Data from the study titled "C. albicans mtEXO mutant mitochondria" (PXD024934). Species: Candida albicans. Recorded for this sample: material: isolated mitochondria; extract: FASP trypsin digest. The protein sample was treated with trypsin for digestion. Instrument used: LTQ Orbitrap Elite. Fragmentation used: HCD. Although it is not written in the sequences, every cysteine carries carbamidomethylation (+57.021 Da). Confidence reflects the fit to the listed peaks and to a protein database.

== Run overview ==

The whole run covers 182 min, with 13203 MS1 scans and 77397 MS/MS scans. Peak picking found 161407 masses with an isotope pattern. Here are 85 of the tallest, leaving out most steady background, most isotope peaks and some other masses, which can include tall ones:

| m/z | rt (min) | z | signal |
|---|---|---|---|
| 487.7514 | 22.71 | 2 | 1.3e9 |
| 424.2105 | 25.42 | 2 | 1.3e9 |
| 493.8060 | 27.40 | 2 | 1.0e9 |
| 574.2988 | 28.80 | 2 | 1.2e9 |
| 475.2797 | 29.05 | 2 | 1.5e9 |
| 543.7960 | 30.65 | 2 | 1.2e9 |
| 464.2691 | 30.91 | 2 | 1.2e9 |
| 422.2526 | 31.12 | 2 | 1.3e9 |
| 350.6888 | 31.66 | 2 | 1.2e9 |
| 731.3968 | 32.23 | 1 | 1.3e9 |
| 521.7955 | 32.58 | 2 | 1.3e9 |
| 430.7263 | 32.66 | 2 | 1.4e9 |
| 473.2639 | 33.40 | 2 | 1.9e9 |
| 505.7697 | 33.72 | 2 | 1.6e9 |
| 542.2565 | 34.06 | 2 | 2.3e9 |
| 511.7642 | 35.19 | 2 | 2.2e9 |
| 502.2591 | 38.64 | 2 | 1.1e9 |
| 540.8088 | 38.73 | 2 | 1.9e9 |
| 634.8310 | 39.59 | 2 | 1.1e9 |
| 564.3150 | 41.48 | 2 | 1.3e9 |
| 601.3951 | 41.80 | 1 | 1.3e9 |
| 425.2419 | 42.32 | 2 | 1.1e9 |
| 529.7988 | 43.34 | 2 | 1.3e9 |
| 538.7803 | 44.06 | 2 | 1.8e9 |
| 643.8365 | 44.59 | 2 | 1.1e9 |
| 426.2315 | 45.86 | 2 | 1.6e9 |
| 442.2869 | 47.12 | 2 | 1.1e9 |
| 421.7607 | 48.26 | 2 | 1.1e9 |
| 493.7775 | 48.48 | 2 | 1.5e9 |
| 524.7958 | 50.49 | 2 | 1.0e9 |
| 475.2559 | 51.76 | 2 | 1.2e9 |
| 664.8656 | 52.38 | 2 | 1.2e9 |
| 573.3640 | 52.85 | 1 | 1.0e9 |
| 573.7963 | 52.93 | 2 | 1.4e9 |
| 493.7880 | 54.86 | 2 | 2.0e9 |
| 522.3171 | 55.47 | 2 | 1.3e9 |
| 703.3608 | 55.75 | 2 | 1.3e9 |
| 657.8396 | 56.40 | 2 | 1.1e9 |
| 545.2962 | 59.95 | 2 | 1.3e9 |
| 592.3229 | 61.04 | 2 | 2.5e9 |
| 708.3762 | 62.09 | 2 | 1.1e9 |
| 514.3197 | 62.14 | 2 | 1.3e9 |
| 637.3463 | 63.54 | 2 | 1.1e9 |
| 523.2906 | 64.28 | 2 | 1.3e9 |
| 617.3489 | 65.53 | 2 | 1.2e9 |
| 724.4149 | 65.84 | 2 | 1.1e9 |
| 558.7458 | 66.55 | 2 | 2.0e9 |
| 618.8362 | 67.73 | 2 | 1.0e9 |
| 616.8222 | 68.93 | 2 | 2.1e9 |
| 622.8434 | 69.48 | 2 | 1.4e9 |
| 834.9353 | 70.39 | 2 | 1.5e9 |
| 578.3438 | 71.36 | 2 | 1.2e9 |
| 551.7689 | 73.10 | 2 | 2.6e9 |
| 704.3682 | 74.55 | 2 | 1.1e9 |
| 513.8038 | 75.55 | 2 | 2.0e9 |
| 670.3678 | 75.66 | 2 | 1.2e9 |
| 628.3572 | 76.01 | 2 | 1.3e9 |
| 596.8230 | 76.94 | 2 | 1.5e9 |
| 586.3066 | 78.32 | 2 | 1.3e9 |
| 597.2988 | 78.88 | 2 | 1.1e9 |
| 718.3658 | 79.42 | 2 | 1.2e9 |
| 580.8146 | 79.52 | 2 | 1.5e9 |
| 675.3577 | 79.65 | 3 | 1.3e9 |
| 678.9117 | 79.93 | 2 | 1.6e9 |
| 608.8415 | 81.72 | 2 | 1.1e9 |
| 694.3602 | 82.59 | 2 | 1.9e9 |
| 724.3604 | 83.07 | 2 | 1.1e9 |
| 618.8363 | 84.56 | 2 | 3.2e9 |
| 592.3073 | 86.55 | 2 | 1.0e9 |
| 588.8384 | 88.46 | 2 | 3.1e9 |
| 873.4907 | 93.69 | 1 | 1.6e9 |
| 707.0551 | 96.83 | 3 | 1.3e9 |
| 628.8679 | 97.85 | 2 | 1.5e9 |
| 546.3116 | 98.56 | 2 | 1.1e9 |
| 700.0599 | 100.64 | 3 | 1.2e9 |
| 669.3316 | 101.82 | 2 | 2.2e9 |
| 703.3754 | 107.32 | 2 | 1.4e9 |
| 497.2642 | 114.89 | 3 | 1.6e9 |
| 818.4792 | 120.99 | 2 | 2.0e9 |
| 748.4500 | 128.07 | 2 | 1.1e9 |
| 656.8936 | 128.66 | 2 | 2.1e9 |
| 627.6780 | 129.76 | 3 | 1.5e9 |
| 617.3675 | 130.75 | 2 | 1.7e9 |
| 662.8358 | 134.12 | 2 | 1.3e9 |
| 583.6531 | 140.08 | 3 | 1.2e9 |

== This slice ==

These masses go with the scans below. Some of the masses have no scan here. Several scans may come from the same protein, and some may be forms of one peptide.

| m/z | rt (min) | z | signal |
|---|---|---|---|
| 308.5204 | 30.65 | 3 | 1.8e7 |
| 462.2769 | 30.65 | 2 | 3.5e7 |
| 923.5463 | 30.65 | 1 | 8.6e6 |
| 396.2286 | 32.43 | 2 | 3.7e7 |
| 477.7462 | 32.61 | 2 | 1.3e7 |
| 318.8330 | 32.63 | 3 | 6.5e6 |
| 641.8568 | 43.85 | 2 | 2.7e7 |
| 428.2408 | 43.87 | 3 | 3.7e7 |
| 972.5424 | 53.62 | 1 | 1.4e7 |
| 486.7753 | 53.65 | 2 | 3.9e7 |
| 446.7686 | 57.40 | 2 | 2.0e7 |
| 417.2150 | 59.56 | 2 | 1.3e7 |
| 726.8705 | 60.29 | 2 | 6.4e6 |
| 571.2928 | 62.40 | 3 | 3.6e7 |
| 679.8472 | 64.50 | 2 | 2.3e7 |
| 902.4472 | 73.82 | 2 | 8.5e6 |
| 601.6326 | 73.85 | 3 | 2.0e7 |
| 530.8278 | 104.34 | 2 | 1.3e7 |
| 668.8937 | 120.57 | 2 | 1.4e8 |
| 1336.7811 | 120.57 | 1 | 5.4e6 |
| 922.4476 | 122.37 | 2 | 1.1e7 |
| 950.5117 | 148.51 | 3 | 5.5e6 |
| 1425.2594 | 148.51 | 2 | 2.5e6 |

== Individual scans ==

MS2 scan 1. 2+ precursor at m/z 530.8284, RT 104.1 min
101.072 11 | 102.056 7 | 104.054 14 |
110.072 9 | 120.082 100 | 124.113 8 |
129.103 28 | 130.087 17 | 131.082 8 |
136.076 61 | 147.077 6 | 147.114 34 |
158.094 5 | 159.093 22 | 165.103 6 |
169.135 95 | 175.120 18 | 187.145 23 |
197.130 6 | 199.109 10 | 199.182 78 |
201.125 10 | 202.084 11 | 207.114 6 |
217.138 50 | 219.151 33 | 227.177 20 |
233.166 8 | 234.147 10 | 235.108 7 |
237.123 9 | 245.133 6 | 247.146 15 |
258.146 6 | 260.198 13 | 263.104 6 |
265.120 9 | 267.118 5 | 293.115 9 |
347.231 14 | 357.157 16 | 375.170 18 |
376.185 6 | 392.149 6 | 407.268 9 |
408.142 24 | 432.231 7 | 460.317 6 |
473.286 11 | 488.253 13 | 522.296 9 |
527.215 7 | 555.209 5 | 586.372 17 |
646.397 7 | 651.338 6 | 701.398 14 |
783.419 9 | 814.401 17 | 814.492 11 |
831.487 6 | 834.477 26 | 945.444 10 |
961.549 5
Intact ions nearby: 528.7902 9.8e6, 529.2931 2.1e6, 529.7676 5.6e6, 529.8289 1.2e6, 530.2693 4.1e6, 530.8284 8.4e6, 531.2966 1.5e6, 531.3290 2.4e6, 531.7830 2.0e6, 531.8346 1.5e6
Peak assignments: a2 (199.182), y1 (147.114), y1-H2O (129.103), y7 (834.477), immonium W (159.093), b2 (227.177), internal STW (375.170), y1-NH3 (130.087), internal STW-H2O (357.157), y3 (347.231), internal ISTW (488.253), y2 (234.147), y5 (646.397), y4 (460.317)
Best match: LISTWILSK (prob. 95%)
Source protein: Pho91p (PHO91, Q59VZ6)

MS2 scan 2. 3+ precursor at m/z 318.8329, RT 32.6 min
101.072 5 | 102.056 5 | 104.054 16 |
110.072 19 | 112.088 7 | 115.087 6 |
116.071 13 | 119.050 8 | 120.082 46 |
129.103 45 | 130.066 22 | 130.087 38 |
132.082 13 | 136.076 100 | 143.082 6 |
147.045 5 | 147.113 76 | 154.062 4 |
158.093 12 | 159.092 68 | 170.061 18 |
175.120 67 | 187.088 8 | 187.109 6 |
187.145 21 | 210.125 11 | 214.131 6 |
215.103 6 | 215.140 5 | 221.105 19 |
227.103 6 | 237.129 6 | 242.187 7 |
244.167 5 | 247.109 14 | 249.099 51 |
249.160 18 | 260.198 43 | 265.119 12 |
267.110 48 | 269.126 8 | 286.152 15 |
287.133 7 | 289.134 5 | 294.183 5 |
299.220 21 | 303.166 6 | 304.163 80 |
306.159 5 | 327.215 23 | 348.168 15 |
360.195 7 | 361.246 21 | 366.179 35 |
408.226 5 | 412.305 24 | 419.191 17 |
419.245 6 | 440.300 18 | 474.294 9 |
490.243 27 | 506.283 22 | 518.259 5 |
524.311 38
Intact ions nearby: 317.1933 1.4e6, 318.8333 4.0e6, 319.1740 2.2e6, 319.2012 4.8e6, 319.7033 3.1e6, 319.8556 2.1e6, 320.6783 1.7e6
Peak assignments: y2 (304.163), immonium W (159.092), y1 (175.120), b2-H2O (249.099), b2 (267.110), b3 (366.179), y3 (490.243), immonium H (110.072), y2-H2O (286.152), b3-H2O (348.168), y1-NH3 (158.093), y2-NH3 (287.133), immonium R-NH3 (112.088), a1 (102.056)
Best match: EHVVWER (prob. 95%)
Source protein: Pho91p (PHO91, Q59VZ6)

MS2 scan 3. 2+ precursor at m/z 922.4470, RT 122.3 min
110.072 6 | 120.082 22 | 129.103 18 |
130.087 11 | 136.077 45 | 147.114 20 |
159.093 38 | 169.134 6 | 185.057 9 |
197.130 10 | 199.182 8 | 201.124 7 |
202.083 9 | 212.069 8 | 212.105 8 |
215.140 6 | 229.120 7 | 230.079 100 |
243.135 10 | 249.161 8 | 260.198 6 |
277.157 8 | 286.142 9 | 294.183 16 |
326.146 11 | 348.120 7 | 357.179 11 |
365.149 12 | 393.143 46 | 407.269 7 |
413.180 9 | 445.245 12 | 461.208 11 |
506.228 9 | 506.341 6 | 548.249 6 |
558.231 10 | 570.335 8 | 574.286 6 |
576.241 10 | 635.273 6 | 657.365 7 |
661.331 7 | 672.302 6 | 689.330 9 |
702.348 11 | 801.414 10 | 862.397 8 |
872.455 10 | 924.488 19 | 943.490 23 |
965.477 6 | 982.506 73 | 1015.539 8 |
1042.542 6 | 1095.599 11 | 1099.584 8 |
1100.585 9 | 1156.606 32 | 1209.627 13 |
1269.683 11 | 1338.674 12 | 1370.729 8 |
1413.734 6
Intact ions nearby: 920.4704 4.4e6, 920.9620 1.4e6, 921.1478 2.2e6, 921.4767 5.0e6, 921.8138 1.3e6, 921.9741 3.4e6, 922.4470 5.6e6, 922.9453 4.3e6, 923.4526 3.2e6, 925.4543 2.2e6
Peak assignments: b2 (230.079), y8 (982.506), b3 (393.143), immonium Y (136.077), immonium F (120.082), y1 (147.114), y1-H2O (129.103), y2 (294.183), y10 (1209.627), y11 (1338.674), a3 (365.149), y1-NH3 (130.087), internal PNN (326.146), internal LEN (357.179), y9 (1095.599), internal PNNSY (576.241), internal LE (243.135), a2 (202.083), internal PNNS (413.180), internal PNNSYI (689.330), b4 (506.228), b2-H2O (212.069), internal PN (212.105), b7 (862.397), y4 (570.335), y2-NH3 (277.157), y3 (407.269), y11-NH3++ (661.331), y5 (657.365), y8-NH3 (965.477), internal LE-CO (215.140), b5 (635.273)
Best match: DNYLENLPNNSYIFK (prob. 90%)
Source protein: Pho91p (PHO91, Q59VZ6)

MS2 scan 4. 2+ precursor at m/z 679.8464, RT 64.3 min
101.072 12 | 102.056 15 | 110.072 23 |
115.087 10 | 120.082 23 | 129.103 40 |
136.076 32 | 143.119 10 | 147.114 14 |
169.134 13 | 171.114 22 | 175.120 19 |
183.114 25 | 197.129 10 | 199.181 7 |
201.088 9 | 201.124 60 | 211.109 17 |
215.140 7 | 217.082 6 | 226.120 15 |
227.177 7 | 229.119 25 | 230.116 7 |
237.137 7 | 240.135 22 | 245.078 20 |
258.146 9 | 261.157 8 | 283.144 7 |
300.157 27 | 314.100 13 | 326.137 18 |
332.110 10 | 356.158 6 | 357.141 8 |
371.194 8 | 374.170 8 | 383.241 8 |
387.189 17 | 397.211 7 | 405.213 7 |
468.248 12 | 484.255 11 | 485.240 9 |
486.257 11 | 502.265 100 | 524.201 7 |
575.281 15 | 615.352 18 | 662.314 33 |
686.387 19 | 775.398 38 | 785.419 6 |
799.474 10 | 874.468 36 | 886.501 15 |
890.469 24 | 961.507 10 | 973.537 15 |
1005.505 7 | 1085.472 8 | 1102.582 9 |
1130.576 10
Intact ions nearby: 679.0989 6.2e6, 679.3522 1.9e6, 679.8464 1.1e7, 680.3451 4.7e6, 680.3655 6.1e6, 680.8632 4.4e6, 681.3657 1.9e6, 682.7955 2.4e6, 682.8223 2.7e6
Peak assignments: y5 (502.265), a2 (201.124), y1-H2O (129.103), b2 (229.119), y7 (686.387), y6 (615.352), b3-H2O (326.137), b2-H2O (211.109), a1 (102.056), y9 (886.501), y1 (147.114), internal DES-H2O (314.100), y5-H2O (484.255), internal DES (332.110), y11 (1130.576), y8 (799.474), y5-NH3 (485.240), y2 (261.157), y4 (405.213), internal PGSN (356.158)
Best match: EVDESLALPGSNK (prob. 99%)
Source protein: Pho91p (PHO91, Q59VZ6)
Probably mixed in: ASVEVVISPTSDR/2 at m/z 680.36, with y1 (175.120), b3 (258.146), b4 (387.189), b5 (486.257), y5 (575.281), y6 (662.314), y7 (775.398), y8 (874.468), y9 (973.537), y10 (1102.582)

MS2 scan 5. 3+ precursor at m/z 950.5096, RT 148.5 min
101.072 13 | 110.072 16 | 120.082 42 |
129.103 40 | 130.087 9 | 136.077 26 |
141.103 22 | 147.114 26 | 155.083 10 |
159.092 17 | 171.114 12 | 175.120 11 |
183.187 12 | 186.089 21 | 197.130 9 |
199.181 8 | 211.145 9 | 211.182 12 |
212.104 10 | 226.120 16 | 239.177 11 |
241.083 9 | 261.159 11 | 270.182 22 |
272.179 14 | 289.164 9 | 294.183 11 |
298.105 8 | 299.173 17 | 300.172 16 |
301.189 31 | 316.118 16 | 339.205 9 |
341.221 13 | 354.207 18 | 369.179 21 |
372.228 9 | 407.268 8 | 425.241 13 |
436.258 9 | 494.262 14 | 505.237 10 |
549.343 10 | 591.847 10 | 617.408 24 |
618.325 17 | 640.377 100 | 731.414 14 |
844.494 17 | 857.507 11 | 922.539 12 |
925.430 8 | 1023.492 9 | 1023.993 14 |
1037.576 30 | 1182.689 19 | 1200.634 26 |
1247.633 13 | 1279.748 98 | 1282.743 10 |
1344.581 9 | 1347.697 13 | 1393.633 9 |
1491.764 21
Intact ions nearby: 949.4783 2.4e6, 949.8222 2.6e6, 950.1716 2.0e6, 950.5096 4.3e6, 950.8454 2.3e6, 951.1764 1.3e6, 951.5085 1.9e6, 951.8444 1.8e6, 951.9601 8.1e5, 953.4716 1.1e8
Peak assignments: y11++ (640.377), y11 (1279.748), y10 (1182.689), immonium W (159.092), y5 (618.325), y7 (844.494), b2 (300.172), y6 (731.414), a2 (272.179), immonium Q (101.072), internal VPP (294.183), y1 (175.120), y4 (505.237), internal PPQLL (549.343), y10++ (591.847), internal PQL (339.205), internal PPQL (436.258), y2 (289.164)
Best match: IWNDLNNATLSNNVPPQLLLLSENR with an M+1 precursor (prob. 80%)
Source protein: Pho91p (PHO91, Q59VZ6), if the peptide is right

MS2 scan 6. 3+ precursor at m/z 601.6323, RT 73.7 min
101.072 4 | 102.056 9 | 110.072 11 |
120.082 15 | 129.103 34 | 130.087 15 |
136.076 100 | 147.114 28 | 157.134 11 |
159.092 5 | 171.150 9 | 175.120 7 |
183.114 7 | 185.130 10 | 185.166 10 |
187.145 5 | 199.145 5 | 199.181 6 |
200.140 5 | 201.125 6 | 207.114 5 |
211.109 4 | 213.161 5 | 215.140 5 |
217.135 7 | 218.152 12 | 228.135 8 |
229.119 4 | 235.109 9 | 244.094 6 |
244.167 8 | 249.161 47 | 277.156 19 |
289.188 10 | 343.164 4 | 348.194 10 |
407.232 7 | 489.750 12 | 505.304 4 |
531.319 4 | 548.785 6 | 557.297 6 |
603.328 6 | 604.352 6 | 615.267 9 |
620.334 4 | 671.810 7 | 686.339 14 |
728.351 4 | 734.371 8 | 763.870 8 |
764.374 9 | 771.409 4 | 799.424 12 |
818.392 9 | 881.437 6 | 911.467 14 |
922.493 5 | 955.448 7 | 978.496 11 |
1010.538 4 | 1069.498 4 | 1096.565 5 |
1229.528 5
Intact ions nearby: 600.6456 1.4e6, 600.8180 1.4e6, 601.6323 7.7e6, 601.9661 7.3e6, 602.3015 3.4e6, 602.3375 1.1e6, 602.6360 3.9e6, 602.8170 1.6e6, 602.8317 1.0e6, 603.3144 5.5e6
Peak assignments: immonium Y (136.076), a2 (249.161), y1-H2O (129.103), y1 (147.114), b2 (277.156), y1-NH3 (130.087), y2 (218.152), immonium H (110.072), internal AL-CO (157.134), internal AL (185.130), y3 (289.188), b3 (348.194), y8 (818.392), immonium E (102.056), y14++ iso1 (764.374), internal YA (235.109), y11++ (615.267), y14++ (763.870), y12++ (671.810), y9 (955.448), y2-NH3 (201.125), y2-H2O (200.140), internal YA-CO (207.114), y11 (1229.528), y13++ (728.351), y10 (1069.498), y5 (531.319), internal DL (229.119)
Best match: LYALICNHGDDLEAAK (prob. 99%)
Source protein: Pho91p (PHO91, Q59VZ6)

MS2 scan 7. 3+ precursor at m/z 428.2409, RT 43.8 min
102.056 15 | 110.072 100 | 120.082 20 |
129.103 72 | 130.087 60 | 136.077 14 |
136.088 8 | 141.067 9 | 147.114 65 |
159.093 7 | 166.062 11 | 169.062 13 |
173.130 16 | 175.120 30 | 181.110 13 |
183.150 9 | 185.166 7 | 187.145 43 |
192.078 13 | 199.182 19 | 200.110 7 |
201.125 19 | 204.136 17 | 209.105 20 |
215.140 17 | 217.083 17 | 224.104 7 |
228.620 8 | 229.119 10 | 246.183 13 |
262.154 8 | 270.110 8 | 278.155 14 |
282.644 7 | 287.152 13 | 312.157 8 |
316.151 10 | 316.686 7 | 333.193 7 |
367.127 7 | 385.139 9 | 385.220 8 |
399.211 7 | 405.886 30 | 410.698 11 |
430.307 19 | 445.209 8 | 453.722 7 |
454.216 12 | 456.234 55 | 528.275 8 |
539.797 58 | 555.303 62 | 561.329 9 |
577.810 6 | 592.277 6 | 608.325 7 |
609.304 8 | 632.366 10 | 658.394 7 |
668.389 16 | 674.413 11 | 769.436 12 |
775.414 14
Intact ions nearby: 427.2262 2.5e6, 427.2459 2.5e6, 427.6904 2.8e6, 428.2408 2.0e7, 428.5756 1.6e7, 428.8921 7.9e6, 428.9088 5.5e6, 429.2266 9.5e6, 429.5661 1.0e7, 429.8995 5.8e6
Peak assignments: immonium H (110.072), y1-H2O (129.103), y1 (147.114), y1-NH3 (130.087), y4-NH3++ (215.140), immonium E (102.056), y2 (246.183), b8-NH3++ (454.216), b7-NH3++ (410.698), y6 (674.413), internal LDS (316.151), y5 (561.329), y9++ (528.275), b5 (609.304), b8-H2O++ (453.722), y10++ (577.810), b5-NH3 (592.277)
Best match: KVDEHLDSLVK (prob. 99%)
Source protein: Pho91p (PHO91, Q59VZ6)
Probably mixed in: EGTDLTIVGHSR/3 at m/z 428.89, with y1 (175.120), y2 (262.154), y3 (399.211), y4 (456.234), y5 (555.303), y6 (668.389), y7 (769.436)

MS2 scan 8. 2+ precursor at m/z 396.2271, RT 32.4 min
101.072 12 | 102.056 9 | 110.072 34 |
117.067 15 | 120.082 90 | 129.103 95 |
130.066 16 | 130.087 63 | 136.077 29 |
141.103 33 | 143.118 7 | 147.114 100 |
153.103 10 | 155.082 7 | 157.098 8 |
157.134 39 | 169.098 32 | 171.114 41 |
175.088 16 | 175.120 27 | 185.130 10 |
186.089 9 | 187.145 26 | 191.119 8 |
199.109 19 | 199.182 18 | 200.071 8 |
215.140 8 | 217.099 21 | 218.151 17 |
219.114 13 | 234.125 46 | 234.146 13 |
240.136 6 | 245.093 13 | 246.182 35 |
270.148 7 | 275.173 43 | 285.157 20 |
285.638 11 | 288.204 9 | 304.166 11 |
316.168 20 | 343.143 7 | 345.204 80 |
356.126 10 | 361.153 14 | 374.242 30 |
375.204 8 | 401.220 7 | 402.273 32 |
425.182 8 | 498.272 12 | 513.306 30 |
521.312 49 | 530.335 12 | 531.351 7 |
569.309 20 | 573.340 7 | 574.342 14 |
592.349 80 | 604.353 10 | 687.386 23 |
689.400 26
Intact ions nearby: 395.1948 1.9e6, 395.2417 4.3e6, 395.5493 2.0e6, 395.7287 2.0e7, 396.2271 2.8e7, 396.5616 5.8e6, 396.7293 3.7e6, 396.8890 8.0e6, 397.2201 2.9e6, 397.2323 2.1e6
Peak assignments: y1 (147.114), y1-H2O (129.103), immonium F (120.082), y7++ (345.204), y6 (592.349), y1-NH3 (130.087), y5 (521.312), y3 (275.173), a2 (171.114), internal PA-CO (141.103), internal PA (169.098), y4 (374.242), y7 (689.400), internal PAF (316.168), b2 (199.109), y2 (218.151), internal AF (219.114), b5-H2O (498.272), internal FVG (304.166), internal VG (157.098), internal AF-CO (191.119), internal AFVG (375.204), b3 (270.148)
Best match: TPAFVGAK with an M+1 precursor (prob. 90%); or NFQGVVK (prob. 10%)

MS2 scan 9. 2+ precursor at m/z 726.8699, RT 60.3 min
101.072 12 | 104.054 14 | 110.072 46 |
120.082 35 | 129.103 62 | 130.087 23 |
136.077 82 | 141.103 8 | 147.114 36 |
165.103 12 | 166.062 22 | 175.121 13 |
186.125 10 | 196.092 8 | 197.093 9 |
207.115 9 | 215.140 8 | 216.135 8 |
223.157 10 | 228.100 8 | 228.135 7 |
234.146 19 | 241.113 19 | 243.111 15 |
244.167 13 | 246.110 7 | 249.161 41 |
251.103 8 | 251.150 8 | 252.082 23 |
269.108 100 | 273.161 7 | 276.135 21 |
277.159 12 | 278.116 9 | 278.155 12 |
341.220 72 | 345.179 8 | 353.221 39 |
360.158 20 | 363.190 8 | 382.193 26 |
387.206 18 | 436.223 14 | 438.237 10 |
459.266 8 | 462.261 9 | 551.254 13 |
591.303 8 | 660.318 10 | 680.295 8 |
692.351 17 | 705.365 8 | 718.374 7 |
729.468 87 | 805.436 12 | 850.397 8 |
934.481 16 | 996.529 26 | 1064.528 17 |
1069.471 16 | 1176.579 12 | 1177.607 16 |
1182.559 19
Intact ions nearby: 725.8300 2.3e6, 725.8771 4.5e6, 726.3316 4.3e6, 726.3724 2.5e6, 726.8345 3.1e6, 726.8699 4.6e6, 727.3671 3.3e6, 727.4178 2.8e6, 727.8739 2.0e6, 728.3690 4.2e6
Peak assignments: immonium Y (136.077), y1-H2O (129.103), a2 (249.161), y1 (147.114), y1-NH3 (130.087), y2 (234.146), y6 (692.351), y8 (934.481), y10 (1176.579), y7 (805.436), b2 (277.159), immonium Q (101.072), y4 (462.261), y2-H2O (216.135), y3-H2O (345.179), y3 (363.190), y5 (591.303)
Best match: IYNQELTEVESK (prob. 99%)
Source protein: RVS161-like protein RVS162 (RVS162, Q59PE4)

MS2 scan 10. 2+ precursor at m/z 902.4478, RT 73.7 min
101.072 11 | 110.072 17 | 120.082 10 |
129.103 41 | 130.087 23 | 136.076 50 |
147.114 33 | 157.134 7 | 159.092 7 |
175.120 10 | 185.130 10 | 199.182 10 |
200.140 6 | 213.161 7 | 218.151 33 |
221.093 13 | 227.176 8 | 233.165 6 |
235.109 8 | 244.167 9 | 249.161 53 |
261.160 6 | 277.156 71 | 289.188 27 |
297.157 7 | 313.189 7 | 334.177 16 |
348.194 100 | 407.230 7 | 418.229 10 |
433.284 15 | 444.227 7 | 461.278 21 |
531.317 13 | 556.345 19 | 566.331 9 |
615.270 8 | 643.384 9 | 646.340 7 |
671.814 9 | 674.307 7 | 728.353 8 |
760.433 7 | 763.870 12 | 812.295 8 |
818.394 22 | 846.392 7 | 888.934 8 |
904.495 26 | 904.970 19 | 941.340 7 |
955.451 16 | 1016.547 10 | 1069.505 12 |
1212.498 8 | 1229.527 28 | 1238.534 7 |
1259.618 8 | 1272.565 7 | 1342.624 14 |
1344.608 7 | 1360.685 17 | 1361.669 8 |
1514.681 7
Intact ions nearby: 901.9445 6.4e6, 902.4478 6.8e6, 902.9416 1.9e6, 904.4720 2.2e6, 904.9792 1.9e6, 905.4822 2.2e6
Peak assignments: b3 (348.194), b2 (277.156), a2 (249.161), immonium Y (136.076), y1-H2O (129.103), y1 (147.114), y2 (218.151), y11 (1229.527), y3 (289.188), y1-NH3 (130.087), y8 (818.394), b4 (461.278), b5-H2O (556.345), immonium H (110.072), y9 (955.451), a4 (433.284), y12 (1342.624), y5 (531.317), y10 (1069.505), y14++ (763.870), internal LI-CO (199.182), internal AL (185.130), y4 (418.229), y12++ (671.814), internal YA (235.109), internal LI (227.176), y13++ (728.353), y11++ (615.270), y11-NH3 (1212.498), y6 (646.340), b11 (1272.565), internal AL-CO (157.134), y2-H2O (200.140)
Best match: LYALICNHGDDLEAAK with an M+1 precursor (prob. 99%)
Source protein: Pho91p (PHO91, Q59VZ6)

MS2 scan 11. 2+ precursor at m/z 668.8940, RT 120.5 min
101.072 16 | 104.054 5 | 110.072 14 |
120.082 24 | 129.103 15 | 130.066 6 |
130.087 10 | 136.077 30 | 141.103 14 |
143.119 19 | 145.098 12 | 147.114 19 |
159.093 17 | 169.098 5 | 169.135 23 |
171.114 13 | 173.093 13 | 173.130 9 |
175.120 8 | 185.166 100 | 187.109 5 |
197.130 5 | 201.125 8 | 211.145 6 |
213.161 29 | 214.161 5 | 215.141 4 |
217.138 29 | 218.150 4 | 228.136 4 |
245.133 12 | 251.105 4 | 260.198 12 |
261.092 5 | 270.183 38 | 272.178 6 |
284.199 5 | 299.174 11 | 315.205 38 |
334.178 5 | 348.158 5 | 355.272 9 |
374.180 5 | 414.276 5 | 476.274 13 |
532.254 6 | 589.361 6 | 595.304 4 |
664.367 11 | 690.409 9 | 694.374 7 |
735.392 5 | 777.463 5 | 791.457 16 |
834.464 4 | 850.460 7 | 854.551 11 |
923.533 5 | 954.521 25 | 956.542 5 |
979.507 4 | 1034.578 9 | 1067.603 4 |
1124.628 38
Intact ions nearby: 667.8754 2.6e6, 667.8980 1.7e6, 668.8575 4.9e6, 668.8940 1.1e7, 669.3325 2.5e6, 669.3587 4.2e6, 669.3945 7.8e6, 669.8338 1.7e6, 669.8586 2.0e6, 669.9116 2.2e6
Peak assignments: a2 (185.166), b3 (270.183), y10 (1124.628), immonium Y (136.077), b2 (213.161), y8 (954.521), internal IG-CO (143.119), y1 (147.114), y7 (791.457), y1-H2O (129.103), internal IG (171.114), y4 (476.274), y2 (260.198), y1-NH3 (130.087), y6 (690.409), internal LS-CO (173.130), internal LS (201.125), y5 (589.361), internal GLY (334.178), internal TL-H2O (197.130), internal IGL (284.199), internal TL (215.141), y9 (1067.603)
Best match: VIGLYTTLSELK (prob. 99%)
Source protein: Pho91p (PHO91, Q59VZ6)
Probably mixed in: IMEWLSYVPAK/2 at m/z 668.86, with y2 (218.150), b2 (245.133), y3 (315.205), b3 (374.180), y4 (414.276), y6 (664.367)

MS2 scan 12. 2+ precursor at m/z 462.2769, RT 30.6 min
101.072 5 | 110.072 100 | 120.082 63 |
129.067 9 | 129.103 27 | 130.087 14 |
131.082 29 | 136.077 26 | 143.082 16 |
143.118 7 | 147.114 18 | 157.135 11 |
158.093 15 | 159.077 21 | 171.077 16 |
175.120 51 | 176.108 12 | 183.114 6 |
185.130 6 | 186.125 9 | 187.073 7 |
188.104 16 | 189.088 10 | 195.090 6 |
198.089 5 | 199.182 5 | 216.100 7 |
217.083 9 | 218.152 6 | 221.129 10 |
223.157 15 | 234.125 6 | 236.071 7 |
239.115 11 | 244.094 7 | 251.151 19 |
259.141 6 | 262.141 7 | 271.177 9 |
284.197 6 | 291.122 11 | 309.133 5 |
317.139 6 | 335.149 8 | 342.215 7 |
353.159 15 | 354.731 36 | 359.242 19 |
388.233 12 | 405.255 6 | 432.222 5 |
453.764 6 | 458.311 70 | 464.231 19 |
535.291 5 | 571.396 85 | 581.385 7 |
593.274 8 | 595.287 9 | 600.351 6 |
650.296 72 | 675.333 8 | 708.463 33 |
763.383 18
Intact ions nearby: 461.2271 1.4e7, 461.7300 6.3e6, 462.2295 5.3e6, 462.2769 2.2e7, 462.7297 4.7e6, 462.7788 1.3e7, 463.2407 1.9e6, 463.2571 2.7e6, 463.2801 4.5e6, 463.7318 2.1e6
Peak assignments: immonium H (110.072), y5 (571.396), y4 (458.311), y1 (175.120), y6++ (354.731), y3 (359.242), internal HL (251.151), a2 (188.104), internal HL-CO (223.157), b3 (353.159), y1-NH3 (158.093), internal AI-CO (157.135), internal TH (239.115), y2-NH3 (271.177), b3-H2O (335.149), y3-NH3 (342.215), b2 (216.100), y7++ (405.255), prec-NH3++ (453.764), internal AI (185.130), internal LVA (284.197), b2-H2O (198.089)
Best match: NTHLVAIR (prob. 99%)
Source protein: Pho91p (PHO91, Q59VZ6)
Probably mixed in: SAIGEGMTR/2 at m/z 461.23, with b2 (159.077), y4 (464.231), y5 (593.274), y6 (650.296), y7 (763.383)

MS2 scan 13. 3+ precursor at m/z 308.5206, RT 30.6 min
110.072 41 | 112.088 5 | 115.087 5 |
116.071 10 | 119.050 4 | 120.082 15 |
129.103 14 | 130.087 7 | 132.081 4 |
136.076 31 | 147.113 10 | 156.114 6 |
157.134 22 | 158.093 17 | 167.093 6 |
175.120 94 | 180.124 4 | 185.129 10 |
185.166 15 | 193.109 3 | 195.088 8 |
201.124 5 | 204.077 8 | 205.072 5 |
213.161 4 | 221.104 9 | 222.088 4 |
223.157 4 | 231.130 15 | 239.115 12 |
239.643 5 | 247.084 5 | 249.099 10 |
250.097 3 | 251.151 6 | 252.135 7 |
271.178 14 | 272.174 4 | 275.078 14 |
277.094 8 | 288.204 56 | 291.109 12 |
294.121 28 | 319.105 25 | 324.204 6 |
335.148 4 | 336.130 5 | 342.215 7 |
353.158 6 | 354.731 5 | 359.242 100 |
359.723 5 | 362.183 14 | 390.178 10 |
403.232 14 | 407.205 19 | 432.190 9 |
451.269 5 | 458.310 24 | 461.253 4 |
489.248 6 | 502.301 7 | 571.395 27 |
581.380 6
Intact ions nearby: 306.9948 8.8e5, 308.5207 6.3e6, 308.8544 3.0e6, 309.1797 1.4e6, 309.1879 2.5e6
Same neutral mass as scan 12, in a different charge state and at about the same time. The peaks in common include that scan's b3, y1, y3, y4, y5 and y6++.
Peak assignments: y3 (359.242), y1 (175.120), y2 (288.204), immonium H (110.072), y5 (571.395), y4 (458.310), internal AI-CO (157.134), y1-NH3 (158.093), internal LV-CO (185.166), y2-NH3 (271.178), internal TH (239.115), internal AI (185.129), internal TH-H2O (221.104), y3-NH3 (342.215), internal HL (251.151), b3 (353.158), immonium R-NH3 (112.088), internal THLV (451.269), b3-NH3 (336.130), y6++ (354.731), internal HL-CO (223.157), internal LV (213.161), b3-H2O (335.148), y3++ (180.124)
Best match: NTHLVAIR (prob. 99%)
Source protein: Pho91p (PHO91, Q59VZ6)

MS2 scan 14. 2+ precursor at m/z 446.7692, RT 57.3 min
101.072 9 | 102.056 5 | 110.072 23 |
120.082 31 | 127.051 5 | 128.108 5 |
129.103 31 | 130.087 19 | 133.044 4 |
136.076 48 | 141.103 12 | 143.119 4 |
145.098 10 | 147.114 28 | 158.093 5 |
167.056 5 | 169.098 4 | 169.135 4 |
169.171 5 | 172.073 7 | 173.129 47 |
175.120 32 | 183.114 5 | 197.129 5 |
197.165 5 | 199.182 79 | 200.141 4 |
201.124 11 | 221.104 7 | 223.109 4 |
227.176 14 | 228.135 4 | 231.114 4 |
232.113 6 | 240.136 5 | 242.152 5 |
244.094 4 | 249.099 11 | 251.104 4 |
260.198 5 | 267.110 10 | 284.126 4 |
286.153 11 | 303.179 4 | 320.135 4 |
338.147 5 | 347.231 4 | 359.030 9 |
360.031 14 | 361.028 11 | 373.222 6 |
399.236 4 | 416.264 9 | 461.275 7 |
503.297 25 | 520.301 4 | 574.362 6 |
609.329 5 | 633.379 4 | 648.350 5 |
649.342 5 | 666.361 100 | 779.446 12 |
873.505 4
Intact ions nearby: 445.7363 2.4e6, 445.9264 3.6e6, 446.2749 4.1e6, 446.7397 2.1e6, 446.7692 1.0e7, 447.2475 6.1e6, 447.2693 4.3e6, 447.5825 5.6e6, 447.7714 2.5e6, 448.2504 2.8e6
Peak assignments: y5 (666.361), a2 (199.182), immonium Y (136.076), internal SL-CO (173.129), y1 (175.120), y4 (503.297), b2 (227.176), y6 (779.446), internal SL (201.124), y2-NH3 (286.153), immonium Q (101.072), y3 (416.264), y5-H2O (648.350), y1-NH3 (158.093), internal SL-H2O (183.114), internal LQ (242.152), y2 (303.179), internal YS (251.104), internal YS-CO (223.109), y3-NH3 (399.236)
Best match: LIYSLQR (prob. 99%)
Source protein: Pho91p (PHO91, Q59VZ6)

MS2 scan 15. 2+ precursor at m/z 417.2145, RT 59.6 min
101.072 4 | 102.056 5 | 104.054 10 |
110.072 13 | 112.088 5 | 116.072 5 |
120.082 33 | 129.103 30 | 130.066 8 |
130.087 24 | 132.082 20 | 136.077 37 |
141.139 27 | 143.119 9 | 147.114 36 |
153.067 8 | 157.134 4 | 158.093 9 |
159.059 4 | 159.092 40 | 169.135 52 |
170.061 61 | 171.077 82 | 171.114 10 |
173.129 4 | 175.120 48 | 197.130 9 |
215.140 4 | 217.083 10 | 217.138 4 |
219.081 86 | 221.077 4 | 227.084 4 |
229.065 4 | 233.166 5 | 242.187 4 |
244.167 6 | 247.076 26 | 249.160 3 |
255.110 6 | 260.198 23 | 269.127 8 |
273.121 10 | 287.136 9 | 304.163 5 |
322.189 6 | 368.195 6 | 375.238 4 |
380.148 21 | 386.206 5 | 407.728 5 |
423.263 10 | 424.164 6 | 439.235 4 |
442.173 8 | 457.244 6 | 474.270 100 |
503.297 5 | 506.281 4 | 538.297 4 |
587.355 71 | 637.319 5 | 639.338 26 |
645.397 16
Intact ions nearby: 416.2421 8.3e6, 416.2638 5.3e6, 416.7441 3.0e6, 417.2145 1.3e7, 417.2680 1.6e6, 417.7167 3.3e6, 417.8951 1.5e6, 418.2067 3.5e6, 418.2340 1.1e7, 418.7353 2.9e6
Peak assignments: y4 (474.270), a2 (219.081), y5 (587.355), y1 (175.120), b2 (247.076), immonium M (104.054), y2-NH3 (287.136), y1-NH3 (158.093), y4-NH3 (457.244), y2 (304.163), immonium E (102.056), immonium R-NH3 (112.088), b2-H2O (229.065)
Best match: DMIGLER (prob. 65%)
Source protein: Pho91p (PHO91, Q59VZ6), if the peptide is right

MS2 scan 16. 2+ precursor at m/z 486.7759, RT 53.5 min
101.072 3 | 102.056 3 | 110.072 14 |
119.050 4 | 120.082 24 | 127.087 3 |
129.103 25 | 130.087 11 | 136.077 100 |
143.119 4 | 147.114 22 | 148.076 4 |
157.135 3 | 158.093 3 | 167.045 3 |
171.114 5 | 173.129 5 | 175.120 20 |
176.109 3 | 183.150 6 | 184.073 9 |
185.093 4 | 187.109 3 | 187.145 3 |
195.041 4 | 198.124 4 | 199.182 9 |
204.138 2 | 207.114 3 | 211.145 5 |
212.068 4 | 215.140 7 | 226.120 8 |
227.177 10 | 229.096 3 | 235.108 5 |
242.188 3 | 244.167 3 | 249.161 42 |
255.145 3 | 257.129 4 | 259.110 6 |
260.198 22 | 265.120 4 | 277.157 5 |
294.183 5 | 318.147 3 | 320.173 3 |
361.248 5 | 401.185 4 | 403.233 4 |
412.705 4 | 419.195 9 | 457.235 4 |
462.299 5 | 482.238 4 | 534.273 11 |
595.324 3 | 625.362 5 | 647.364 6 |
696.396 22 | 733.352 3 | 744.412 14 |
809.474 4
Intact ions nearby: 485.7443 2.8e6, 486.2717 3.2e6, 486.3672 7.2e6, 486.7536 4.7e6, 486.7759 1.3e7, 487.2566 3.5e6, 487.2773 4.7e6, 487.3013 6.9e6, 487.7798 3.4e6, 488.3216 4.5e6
Peak assignments: immonium Y (136.077), a2 (249.161), y1-H2O (129.103), y2 (260.198), y6 (696.396), y1 (147.114), y1-NH3 (130.087), internal TL (215.140), b2 (277.157), internal AY (235.108), y3 (361.248), y5 (625.362), y4 (462.299), y7 (809.474), internal YT (265.120), internal TL-CO (187.145), y2-H2O (242.188), internal AY-CO (207.114)
Best match: YIAYTTLK (prob. 99%)
Source protein: Pho91p (PHO91, Q59VZ6)

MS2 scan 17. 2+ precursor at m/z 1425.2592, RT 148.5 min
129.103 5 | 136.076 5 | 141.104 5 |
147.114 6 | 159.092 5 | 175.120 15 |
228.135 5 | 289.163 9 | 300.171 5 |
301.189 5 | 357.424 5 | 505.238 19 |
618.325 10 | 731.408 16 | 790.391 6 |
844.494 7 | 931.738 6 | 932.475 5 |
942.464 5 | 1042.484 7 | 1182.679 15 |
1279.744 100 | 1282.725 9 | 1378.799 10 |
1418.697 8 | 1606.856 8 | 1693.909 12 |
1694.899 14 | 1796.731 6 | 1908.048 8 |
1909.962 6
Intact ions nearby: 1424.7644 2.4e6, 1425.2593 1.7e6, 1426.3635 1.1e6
Peak assignments: y11 (1279.744), y4 (505.238), y6 (731.408), y1 (175.120), y10 (1182.679), y15 iso1 (1694.899), y15 (1693.909), y5 (618.325), y12 (1378.799), y2 (289.163), y17 (1908.048), y7 (844.494), b9 (1042.484), internal LN (228.135), immonium W (159.092), b2 (300.171)
Best match: IWNDLNNATLSNNVPPQLLLLSENR with an M+1 precursor (prob. 90%)
Source protein: Pho91p (PHO91, Q59VZ6)

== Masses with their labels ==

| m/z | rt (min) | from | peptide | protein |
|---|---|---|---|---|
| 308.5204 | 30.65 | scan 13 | NTHLVAIR | PHO91 |
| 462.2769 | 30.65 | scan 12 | NTHLVAIR | PHO91 |
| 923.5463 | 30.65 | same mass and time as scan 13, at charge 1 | NTHLVAIR | PHO91 |
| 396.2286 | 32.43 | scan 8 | TPAFVGAK with an M+1 precursor | - |
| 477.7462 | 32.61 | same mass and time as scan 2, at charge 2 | EHVVWER | PHO91 |
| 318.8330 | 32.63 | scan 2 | EHVVWER | PHO91 |
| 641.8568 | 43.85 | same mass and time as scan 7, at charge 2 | KVDEHLDSLVK | PHO91 |
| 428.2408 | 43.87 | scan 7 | KVDEHLDSLVK | PHO91 |
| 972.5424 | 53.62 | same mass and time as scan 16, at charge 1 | YIAYTTLK | PHO91 |
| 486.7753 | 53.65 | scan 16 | YIAYTTLK | PHO91 |
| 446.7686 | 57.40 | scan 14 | LIYSLQR | PHO91 |
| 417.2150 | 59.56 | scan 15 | DMIGLER (uncertain) | PHO91, if the peptide is right |
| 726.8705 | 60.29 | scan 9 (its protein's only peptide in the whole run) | IYNQELTEVESK | RVS162 (rests on one peptide) |
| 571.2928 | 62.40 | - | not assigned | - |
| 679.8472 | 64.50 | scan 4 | EVDESLALPGSNK | PHO91 |
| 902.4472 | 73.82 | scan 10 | LYALICNHGDDLEAAK with an M+1 precursor | PHO91 |
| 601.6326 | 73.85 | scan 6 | LYALICNHGDDLEAAK | PHO91 |
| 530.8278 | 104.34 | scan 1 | LISTWILSK | PHO91 |
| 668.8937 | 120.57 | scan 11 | VIGLYTTLSELK | PHO91 |
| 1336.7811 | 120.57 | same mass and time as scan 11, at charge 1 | VIGLYTTLSELK | PHO91 |
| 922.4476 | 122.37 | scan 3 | DNYLENLPNNSYIFK | PHO91 |
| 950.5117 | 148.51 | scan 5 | IWNDLNNATLSNNVPPQLLLLSENR with an M+1 precursor (uncertain) | PHO91, if the peptide is right |
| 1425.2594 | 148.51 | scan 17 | IWNDLNNATLSNNVPPQLLLLSENR with an M+1 precursor | PHO91 |

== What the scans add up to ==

- Scans 1, 2, 3, 4, 6, 7, 10, 11, 12, 13, 14, 16 and 17: 11 peptides of Pho91p (PHO91, Q59VZ6). These scans cover residues 19-26, 28-34, 114-126, 215-239, 246-257, 284-298, 304-330, 339-345, 508-516 and 636-643 of its 860 residues. Scans 5 and 15 may belong here too.